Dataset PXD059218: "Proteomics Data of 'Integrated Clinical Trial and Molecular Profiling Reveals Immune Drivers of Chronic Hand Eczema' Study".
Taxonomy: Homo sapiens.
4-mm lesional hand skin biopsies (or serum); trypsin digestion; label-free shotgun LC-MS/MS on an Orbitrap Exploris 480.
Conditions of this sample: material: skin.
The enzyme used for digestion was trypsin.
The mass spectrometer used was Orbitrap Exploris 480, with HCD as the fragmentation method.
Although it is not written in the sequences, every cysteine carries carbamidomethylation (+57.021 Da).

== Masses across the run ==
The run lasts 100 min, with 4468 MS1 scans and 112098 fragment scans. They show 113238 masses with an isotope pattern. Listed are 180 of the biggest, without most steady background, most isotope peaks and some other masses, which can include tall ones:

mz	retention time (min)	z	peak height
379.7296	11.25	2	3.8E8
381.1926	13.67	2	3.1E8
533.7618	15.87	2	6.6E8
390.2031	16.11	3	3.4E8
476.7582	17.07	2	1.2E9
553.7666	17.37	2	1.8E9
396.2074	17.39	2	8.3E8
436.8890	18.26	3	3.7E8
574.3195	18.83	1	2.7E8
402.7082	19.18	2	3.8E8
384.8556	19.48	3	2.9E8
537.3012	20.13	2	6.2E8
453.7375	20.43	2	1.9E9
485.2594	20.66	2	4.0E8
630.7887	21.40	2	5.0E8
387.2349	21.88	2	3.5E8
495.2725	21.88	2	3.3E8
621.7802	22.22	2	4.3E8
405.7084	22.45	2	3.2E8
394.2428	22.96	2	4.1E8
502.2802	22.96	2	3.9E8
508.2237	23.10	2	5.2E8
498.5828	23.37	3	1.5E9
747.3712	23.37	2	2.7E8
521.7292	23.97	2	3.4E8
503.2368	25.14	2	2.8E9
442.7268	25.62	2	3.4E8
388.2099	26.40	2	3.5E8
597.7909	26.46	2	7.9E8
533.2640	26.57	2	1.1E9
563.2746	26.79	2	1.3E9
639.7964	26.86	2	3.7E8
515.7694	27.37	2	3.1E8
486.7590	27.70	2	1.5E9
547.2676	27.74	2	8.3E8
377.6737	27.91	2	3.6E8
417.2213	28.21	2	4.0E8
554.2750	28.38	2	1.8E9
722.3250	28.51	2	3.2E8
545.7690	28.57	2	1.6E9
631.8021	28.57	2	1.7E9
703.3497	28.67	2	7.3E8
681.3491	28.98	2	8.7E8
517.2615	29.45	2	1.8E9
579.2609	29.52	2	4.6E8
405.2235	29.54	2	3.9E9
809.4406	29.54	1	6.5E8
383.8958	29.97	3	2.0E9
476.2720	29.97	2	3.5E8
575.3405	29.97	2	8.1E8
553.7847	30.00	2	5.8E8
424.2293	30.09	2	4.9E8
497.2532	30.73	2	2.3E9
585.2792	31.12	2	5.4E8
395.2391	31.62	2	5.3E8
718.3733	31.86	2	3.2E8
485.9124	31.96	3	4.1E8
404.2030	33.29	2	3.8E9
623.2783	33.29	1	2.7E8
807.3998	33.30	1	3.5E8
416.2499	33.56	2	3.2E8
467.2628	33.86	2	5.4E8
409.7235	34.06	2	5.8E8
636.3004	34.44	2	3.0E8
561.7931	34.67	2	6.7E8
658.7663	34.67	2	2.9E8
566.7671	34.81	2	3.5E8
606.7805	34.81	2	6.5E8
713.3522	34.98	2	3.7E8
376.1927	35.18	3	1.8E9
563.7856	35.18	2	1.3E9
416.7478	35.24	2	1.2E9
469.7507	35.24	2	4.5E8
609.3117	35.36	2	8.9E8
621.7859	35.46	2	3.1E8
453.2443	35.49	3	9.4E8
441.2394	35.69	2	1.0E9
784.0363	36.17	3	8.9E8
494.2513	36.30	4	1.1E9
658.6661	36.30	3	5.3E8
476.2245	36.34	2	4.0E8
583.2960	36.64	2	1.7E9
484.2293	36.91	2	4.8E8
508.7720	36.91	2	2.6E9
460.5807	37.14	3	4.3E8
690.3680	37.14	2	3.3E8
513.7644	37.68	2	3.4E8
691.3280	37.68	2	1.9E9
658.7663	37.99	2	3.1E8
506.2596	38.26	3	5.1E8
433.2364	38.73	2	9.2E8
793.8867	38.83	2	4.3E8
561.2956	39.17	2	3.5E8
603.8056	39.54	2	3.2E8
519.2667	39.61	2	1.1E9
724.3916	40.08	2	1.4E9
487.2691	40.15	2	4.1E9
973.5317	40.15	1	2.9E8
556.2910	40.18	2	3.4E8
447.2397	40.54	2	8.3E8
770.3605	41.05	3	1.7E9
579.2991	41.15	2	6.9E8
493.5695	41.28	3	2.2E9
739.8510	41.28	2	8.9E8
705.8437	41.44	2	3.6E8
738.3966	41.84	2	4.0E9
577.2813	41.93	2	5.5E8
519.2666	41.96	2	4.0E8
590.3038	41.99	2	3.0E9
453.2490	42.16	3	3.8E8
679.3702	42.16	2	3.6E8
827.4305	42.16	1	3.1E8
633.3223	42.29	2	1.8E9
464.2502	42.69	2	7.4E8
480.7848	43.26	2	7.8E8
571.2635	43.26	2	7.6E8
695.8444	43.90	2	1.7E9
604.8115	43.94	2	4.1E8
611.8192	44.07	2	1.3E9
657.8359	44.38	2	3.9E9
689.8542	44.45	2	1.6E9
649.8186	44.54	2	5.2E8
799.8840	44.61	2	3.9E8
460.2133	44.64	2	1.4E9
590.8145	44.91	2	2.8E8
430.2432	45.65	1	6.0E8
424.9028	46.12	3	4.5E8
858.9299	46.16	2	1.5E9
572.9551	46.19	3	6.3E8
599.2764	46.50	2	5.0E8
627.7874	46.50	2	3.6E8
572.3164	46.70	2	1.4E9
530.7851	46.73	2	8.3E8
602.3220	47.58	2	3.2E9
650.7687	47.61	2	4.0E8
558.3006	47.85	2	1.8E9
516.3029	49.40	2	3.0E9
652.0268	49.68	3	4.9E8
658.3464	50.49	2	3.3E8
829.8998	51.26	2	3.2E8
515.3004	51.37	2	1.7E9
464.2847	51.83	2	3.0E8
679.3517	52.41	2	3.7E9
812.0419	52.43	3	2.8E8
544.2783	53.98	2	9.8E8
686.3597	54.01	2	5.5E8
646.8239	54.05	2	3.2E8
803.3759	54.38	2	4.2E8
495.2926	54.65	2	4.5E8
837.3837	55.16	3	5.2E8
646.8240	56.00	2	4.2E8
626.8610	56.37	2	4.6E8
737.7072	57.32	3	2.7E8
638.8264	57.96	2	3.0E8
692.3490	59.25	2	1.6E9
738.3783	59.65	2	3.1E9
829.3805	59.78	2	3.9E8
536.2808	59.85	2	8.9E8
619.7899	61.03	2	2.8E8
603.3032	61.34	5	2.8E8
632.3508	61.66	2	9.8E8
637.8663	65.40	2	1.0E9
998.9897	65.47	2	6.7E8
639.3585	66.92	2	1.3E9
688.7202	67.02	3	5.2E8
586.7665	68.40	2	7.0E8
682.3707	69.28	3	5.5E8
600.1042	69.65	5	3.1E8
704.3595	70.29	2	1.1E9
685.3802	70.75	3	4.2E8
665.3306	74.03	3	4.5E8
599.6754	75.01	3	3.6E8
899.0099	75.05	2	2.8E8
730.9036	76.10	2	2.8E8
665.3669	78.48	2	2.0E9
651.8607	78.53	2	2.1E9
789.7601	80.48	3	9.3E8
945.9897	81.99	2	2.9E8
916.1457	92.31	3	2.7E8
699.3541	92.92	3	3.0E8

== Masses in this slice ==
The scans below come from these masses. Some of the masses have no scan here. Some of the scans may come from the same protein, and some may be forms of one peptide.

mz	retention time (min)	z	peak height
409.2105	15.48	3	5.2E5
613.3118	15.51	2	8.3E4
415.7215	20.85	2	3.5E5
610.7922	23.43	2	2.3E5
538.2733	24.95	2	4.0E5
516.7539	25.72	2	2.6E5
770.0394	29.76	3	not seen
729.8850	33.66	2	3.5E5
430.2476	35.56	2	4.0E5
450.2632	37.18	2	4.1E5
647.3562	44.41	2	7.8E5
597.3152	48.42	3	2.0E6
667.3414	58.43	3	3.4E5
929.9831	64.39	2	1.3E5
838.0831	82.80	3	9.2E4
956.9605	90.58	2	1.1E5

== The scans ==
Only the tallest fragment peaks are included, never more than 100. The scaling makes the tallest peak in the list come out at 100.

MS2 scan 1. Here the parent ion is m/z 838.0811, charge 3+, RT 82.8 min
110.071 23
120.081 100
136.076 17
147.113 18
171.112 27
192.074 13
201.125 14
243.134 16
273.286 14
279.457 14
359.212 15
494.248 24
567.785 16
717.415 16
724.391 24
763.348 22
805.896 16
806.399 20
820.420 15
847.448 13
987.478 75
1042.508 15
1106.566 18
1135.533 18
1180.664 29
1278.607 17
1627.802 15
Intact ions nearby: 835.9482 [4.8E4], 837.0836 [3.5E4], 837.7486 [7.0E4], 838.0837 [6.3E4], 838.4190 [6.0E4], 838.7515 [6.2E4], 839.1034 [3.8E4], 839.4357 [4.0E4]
Match: GIGMGM[+15.9949]TVPISFAVFPNEDGSLQK at M+1
ID confidence: tentative, 45%
Not ruled out: GIGM[+15.9949]GMTVPISFAVFPNEDGSLQK at M+1 [tentative, 45%]
Identified fragments, taking the likeliest candidate:
* 120.081 = Imm-F
* 147.113 = y1
* 171.112 = b2
* 201.125 = int. TV
* 494.248 = y9^2+
* 567.785 = y10^2+
* 763.348 = b8
* 987.478 = y9
* 1042.508 = b11-H2O
* 1278.607 = b13

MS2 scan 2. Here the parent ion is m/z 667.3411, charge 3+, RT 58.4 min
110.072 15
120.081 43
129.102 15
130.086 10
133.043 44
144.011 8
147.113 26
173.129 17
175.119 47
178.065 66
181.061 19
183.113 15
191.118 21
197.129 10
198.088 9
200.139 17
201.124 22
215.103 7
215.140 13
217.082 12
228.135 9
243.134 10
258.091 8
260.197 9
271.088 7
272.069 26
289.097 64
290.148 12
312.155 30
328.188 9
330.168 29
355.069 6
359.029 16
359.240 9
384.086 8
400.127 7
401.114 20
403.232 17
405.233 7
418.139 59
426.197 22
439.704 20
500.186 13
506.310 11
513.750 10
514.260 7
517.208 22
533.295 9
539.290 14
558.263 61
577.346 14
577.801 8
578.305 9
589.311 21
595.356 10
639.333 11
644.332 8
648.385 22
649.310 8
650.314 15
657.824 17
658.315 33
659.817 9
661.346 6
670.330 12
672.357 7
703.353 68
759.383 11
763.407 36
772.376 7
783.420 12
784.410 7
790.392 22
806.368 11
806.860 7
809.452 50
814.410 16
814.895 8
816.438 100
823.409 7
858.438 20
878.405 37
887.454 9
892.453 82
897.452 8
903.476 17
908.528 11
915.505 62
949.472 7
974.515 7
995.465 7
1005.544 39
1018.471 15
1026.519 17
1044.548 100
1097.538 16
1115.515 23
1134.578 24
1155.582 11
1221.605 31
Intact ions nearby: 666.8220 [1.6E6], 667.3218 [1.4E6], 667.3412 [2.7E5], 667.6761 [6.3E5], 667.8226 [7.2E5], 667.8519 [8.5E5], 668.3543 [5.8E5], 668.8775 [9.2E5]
Match: TGLHFNINEAIEQGTIDK
ID confidence: good, 90%
Identified fragments:
* 110.072 = Imm-H
* 120.081 = Imm-F
* 129.102 = y1-H2O
* 130.086 = y1-NH3
* 147.113 = y1
* 513.750 = b9^2+
* 533.295 = y5
* 644.332 = y6-NH3
* 661.346 = y6
* 670.330 = b6
* 772.376 = y7-H2O
* 783.420 = b7
* 790.392 = y7
* 897.452 = b8
* 903.476 = y8
* 974.515 = y9
* 1026.519 = b9
* 1097.538 = b10
Apparently also in the isolation window: CQEVINWLDR [z=2] - y1 175.119, b2 289.097, y2 290.148, y3 403.232, b3 418.139, b4 517.208, y4 589.311, y5 703.353, y6 816.438, y7 915.505, y8 1044.548

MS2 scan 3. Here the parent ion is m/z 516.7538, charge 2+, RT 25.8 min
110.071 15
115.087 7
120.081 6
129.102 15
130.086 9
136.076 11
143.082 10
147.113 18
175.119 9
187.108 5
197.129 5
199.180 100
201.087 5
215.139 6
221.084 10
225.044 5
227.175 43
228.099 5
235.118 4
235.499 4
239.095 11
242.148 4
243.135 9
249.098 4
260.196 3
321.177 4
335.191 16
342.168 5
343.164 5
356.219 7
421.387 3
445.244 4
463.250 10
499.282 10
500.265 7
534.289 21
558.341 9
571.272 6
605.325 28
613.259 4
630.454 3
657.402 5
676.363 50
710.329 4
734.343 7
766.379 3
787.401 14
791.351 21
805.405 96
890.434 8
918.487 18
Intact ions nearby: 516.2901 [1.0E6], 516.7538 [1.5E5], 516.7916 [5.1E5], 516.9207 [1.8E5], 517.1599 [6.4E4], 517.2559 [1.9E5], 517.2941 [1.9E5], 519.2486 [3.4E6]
Match: AAVGYSYSSK
ID confidence: firm, 99%
Identified fragments:
* 115.087 = a2
* 129.102 = y1-H2O
* 130.086 = y1-NH3
* 136.076 = Imm-Y
* 143.082 = b2
* 147.113 = y1
* 242.148 = b3
* 321.177 = y3
* 571.272 = y5
* 734.343 = y6
* 791.351 = y7
* 890.434 = y8
Apparently also in the isolation window: LLEAAAQSTK [z=2] - b2 227.175, y3 335.191, b3 356.219, y4 463.250, y5 534.289, y6 605.325, y7 676.363, y8 805.405, y9 918.487

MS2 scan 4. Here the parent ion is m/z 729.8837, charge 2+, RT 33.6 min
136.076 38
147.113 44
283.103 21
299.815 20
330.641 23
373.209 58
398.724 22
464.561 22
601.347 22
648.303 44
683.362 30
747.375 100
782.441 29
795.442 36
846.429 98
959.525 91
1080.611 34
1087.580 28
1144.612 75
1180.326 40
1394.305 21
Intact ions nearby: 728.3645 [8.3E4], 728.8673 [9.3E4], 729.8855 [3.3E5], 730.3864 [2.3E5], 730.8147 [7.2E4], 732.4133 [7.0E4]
Match: VSQGQLVVM[+15.9949]QPEK
ID confidence: firm, 99%
Identified fragments:
* 147.113 = y1
* 373.209 = y3
* 648.303 = y5
* 747.375 = y6
* 782.441 = y7-CH4SO
* 846.429 = y7
* 959.525 = y8
* 1080.611 = y10-CH4SO
* 1087.580 = y9
* 1144.612 = y10

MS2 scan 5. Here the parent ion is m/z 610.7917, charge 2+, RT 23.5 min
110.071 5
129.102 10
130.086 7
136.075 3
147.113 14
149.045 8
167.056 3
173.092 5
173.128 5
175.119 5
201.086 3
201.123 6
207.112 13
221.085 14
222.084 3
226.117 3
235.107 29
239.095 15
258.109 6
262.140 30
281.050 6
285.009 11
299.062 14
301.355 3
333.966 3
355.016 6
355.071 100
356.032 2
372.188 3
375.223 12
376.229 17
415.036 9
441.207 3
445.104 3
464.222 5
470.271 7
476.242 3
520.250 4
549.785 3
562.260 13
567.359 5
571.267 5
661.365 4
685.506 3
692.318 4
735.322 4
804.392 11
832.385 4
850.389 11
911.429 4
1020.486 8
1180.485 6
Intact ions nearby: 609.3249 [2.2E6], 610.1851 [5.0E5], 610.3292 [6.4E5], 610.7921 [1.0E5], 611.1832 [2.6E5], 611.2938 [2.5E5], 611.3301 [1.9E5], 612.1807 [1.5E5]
Match: AEGLGTSETAER
ID confidence: good, 90%
Identified fragments:
* 173.092 = a2
* 175.119 = y1
* 201.086 = b2
* 258.109 = b3
* 476.242 = y4
* 692.318 = y6
* 832.385 = y8-H2O
* 850.389 = y8
* 1020.486 = y10

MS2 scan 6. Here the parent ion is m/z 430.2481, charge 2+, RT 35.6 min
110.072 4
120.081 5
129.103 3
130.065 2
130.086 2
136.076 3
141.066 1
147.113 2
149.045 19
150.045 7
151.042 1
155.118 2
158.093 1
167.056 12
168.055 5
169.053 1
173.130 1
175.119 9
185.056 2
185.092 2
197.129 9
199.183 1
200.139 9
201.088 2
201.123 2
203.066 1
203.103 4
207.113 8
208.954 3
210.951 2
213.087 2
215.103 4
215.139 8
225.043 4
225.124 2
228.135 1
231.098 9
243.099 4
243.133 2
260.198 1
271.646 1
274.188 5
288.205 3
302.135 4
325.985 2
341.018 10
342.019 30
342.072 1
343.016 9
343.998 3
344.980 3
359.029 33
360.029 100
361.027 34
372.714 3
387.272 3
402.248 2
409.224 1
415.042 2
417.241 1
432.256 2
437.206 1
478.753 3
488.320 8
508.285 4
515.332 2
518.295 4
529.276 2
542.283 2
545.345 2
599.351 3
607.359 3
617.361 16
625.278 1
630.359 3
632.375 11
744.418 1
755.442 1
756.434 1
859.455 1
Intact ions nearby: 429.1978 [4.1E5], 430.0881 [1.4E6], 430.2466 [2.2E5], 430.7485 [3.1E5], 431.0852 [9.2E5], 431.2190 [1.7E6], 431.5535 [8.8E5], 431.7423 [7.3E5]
Match: ELETIVR
ID confidence: good, 90%
Identified fragments:
* 158.093 = y1-NH3
* 175.119 = y1
* 215.139 = a2
* 225.124 = b2-H2O
* 243.133 = b2
* 274.188 = y2
* 387.272 = y3
* 488.320 = y4
* 599.351 = y5-H2O
* 617.361 = y5

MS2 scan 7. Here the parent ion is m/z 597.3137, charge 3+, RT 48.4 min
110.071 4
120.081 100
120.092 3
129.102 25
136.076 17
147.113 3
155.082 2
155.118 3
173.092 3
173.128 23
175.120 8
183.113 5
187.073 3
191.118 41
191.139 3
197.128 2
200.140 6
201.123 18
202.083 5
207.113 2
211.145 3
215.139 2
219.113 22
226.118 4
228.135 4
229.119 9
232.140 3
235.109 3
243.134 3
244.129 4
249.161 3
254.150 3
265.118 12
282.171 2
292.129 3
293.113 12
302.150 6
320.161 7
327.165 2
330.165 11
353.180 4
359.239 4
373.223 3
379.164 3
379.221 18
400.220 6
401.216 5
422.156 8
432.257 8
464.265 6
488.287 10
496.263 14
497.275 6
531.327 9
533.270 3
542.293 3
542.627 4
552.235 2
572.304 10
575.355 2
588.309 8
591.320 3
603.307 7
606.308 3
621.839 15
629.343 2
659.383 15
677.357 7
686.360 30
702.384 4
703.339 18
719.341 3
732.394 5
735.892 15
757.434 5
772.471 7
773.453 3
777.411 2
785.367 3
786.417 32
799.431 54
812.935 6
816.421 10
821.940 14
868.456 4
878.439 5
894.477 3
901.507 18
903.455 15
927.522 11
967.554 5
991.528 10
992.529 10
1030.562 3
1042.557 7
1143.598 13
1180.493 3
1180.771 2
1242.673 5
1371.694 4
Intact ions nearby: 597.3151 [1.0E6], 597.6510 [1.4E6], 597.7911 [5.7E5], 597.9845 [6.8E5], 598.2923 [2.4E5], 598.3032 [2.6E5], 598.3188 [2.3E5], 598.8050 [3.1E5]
Match: FATVEVTDKPVDEALR
ID confidence: firm, 99%
Identified fragments:
* 120.081 = Imm-F
* 155.082 = int. AT-H2O
* 173.092 = int. AT
* 173.128 = int. TV-CO
* 175.120 = y1
* 183.113 = int. TV-H2O
* 191.118 = a2
* 197.128 = int. PV
* 201.123 = int. TV
* 219.113 = b2
* 229.119 = int. VE
* 244.129 = int. DK
* 302.150 = b3-H2O
* 320.161 = b3
* 330.165 = int. TVE
* 359.239 = y3
* 400.220 = y7^2+
* 401.216 = b4-H2O
* 464.265 = y8^2+
* 488.287 = y4
* 496.263 = b9^2+
* 572.304 = y10^2+
* 591.320 = p-H2O^3+
* 603.307 = y5
* 621.839 = y11^2+
* 677.357 = y12-H2O^2+
* 686.360 = y12^2+
* 702.384 = y6
* 735.892 = y13^2+
* 777.411 = y14-H2O^2+
* 786.417 = y14^2+
* 799.431 = y7
* 812.935 = y15-H2O^2+
* 821.940 = y15^2+
* 927.522 = y8
* 991.528 = b9
* 992.529 = b9 isotope
* 1042.557 = y9
* 1143.598 = y10
* 1242.673 = y11
* 1371.694 = y12
Apparently also in the isolation window: YEELQVTVGR [z=2] - y2 232.140, b2 293.113, b3 422.156, y4 432.257, y5 531.327, y6 659.383, y7 772.471, y8 901.507

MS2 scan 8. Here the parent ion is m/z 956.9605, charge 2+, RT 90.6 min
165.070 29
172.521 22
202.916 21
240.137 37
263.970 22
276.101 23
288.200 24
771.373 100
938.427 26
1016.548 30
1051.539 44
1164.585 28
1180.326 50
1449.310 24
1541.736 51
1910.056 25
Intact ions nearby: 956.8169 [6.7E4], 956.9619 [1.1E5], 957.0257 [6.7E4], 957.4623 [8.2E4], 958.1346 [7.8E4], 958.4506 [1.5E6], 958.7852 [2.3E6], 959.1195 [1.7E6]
Match: M[+15.9949]QSSADLIIQEFMDLR
ID confidence: good, 90%
Identified fragments:
* 276.101 = b2
* 288.200 = y2
* 938.427 = y7
* 1051.539 = y8
* 1164.585 = y9

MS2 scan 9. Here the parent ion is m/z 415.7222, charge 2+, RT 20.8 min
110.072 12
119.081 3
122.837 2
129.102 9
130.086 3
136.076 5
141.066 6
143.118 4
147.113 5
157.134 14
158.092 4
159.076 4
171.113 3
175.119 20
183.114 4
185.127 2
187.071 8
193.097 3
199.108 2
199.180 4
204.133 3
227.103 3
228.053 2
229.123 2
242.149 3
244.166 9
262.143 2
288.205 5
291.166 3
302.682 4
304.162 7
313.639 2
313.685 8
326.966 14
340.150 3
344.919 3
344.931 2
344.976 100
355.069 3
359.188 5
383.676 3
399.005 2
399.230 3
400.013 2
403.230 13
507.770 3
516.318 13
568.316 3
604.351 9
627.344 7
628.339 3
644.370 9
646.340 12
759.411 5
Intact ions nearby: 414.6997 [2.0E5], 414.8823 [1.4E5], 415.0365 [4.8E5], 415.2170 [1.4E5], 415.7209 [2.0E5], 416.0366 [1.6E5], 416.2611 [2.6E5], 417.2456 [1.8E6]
Match: ADQLVER
ID confidence: firm, 99%
Identified fragments:
* 158.092 = y1-NH3
* 159.076 = a2
* 175.119 = y1
* 187.071 = b2
* 304.162 = y2
* 313.685 = y5-H2O^2+
* 403.230 = y3
* 516.318 = y4
* 627.344 = y5-NH3
* 644.370 = y5

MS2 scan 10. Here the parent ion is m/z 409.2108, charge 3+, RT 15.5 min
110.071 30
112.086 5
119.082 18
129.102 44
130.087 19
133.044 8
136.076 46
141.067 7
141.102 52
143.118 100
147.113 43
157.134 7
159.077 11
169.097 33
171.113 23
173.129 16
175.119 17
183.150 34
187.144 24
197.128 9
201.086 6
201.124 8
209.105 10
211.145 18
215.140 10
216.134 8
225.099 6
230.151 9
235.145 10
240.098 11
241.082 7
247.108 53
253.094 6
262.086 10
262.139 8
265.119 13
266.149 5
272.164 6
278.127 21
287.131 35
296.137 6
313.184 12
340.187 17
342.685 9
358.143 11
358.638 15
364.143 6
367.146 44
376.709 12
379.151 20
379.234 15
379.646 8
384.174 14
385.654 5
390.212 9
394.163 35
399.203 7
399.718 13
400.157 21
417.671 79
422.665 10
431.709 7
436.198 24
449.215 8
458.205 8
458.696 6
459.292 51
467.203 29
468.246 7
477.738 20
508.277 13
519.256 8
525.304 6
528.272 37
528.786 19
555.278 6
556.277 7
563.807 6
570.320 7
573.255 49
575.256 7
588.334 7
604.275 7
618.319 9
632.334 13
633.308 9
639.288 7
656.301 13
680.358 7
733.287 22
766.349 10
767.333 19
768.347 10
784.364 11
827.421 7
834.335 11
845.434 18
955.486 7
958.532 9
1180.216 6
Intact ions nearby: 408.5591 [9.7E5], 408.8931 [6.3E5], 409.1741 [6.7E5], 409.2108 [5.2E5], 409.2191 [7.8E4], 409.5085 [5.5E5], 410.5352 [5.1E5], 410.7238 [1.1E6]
Match: AVTGLQQEHDK
ID confidence: firm, 99%
Identified fragments:
* 110.071 = Imm-H
* 129.102 = y1-H2O
* 130.087 = y1-NH3
* 143.118 = a2
* 147.113 = y1
* 171.113 = b2
* 262.139 = y2
* 272.164 = b3
* 384.174 = y6-NH3^2+
* 399.203 = y3
* 477.738 = y8^2+
* 519.256 = y9-H2O^2+
* 570.320 = b6
* 656.301 = y5
* 766.349 = y6-H2O
* 767.333 = y6-NH3
* 784.364 = y6
* 827.421 = b8
Apparently also in the isolation window: EYVTCHTCR [z=3] - y1 175.119, y3 436.198, y4 573.255, y5 733.287, y6 834.335

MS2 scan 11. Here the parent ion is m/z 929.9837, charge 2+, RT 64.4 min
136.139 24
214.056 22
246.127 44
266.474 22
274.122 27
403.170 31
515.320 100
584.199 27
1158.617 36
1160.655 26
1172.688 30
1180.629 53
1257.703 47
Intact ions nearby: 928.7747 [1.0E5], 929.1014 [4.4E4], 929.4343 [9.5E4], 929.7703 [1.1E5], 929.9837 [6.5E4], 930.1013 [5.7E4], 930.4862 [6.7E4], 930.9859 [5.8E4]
Match: CLEAQVSTGGIIDPLTGK
ID confidence: good, 90%
Identified fragments:
* 246.127 = a2
* 274.122 = b2
* 403.170 = b3
* 515.320 = y5
* 1158.617 = y12
* 1257.703 = y13

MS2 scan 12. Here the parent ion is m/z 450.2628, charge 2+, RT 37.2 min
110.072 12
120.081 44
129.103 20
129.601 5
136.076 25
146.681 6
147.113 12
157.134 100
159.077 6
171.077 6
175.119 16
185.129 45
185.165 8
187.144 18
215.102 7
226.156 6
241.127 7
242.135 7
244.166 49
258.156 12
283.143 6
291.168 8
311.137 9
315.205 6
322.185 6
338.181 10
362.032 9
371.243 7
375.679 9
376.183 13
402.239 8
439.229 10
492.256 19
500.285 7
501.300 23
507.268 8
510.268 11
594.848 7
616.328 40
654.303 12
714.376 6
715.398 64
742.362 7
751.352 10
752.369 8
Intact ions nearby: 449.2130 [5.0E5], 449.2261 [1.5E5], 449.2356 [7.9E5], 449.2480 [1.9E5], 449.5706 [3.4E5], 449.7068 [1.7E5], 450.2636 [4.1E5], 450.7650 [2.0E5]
Match: ALVDVSAPK
ID confidence: firm, 99%
Identified fragments:
* 129.103 = y1-H2O
* 147.113 = y1
* 157.134 = a2
* 159.077 = int. SA
* 185.129 = b2
* 215.102 = int. VD
* 226.156 = y2-H2O
* 244.166 = y2
* 315.205 = y3
* 402.239 = y4
* 501.300 = y5
* 616.328 = y6
* 715.398 = y7

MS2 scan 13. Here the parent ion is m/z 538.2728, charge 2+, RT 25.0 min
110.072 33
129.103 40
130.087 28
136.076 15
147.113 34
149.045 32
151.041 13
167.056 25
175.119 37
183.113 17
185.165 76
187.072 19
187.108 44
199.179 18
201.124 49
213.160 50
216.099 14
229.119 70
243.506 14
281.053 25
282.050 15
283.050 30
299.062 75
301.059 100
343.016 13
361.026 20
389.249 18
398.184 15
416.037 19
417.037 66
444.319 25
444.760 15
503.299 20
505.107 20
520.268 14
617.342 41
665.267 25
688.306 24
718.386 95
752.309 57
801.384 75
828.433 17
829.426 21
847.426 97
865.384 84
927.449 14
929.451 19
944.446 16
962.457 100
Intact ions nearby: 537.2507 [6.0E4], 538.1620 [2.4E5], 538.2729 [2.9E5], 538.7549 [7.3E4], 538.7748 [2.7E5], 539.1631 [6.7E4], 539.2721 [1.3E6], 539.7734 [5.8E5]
Match: LDETNNTLR
ID confidence: firm, 99%
Identified fragments:
* 175.119 = y1
* 201.124 = a2
* 229.119 = b2
* 389.249 = y3
* 503.299 = y4
* 617.342 = y5
* 718.386 = y6
* 829.426 = y7-H2O
* 847.426 = y7
* 944.446 = y8-H2O
* 962.457 = y8

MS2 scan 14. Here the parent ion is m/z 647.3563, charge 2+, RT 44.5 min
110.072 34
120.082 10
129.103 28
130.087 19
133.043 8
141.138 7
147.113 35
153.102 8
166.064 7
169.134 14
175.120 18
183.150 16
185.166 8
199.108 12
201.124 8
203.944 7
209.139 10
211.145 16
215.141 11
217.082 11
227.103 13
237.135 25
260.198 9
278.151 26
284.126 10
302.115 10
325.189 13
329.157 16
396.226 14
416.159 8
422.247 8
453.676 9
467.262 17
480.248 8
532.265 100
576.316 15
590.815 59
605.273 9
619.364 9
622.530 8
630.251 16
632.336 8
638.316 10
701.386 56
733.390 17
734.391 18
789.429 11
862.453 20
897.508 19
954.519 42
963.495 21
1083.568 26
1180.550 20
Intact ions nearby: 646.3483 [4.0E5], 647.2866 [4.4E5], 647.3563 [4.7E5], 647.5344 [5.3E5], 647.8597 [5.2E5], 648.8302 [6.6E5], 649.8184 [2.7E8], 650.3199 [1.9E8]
Match: LPEGPVPEGASLK
ID confidence: firm, 99%
Identified fragments:
* 129.103 = y1-H2O
* 130.087 = y1-NH3
* 147.113 = y1
* 183.150 = a2
* 211.145 = b2
* 260.198 = y2
* 284.126 = int. PEG
* 480.248 = int. PEGPV
* 590.815 = y12^2+
* 701.386 = y7
* 897.508 = y9
* 954.519 = y10
* 1083.568 = y11

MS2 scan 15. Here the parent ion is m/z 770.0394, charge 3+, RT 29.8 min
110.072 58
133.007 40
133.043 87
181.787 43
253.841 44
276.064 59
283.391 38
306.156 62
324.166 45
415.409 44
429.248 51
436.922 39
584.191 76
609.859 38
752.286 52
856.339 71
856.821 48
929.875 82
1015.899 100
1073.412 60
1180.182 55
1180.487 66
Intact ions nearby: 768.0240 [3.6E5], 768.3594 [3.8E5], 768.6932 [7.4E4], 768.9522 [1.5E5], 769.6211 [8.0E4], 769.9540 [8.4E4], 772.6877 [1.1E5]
Match: none found

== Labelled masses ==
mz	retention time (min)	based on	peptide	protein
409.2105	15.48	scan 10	AVTGLQQEHDK	DST
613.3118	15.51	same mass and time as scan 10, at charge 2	AVTGLQQEHDK	DST
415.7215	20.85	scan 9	ADQLVER	DST (or a close relative)
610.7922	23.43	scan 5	AEGLGTSETAER	BNIPL
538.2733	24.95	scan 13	LDETNNTLR	DST
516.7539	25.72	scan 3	AAVGYSYSSK	DST
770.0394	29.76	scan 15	not assigned	-
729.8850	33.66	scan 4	VSQGQLVVM[+15.9949]QPEK	PDIA4
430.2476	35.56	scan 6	ELETIVR	DST (or a close relative)
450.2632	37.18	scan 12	ALVDVSAPK	AHNAK2
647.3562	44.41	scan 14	LPEGPVPEGASLK	AHNAK2
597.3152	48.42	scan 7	FATVEVTDKPVDEALR	HEBP1
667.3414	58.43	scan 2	TGLHFNINEAIEQGTIDK	DST
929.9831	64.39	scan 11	CLEAQVSTGGIIDPLTGK	DST
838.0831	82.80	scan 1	GIGMGM[+15.9949]TVPISFAVFPNEDGSLQK at M+1 (site uncertain)	HEBP1
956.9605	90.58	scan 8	M[+15.9949]QSSADLIIQEFMDLR	DST (or a close relative)

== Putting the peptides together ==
- Scans 1 and 7: 2 peptides of Heme-binding protein 1 (HEBP1, Q9NRV9). These scans cover residues 41-56 and 73-96 of its 189 residues.
- Scans 2, 3, 6, 8, 9, 10, 11 and 13: 8 peptides of Isoform 3 of Dystonin (DST, Q03001-3). These scans cover residues 938-944, 1063-1078, 1199-1205, 1348-1358, 1410-1418, 2214-2223, 2397-2414 and 2479-2496 of its 2649 residues. 3 of the peptides could also come from a close relative.
- Scans 12 and 14: 2 peptides of Protein AHNAK2 (AHNAK2, Q8IVF2). These scans cover residues 1019-1027 and 4036-4048 of its 5795 residues.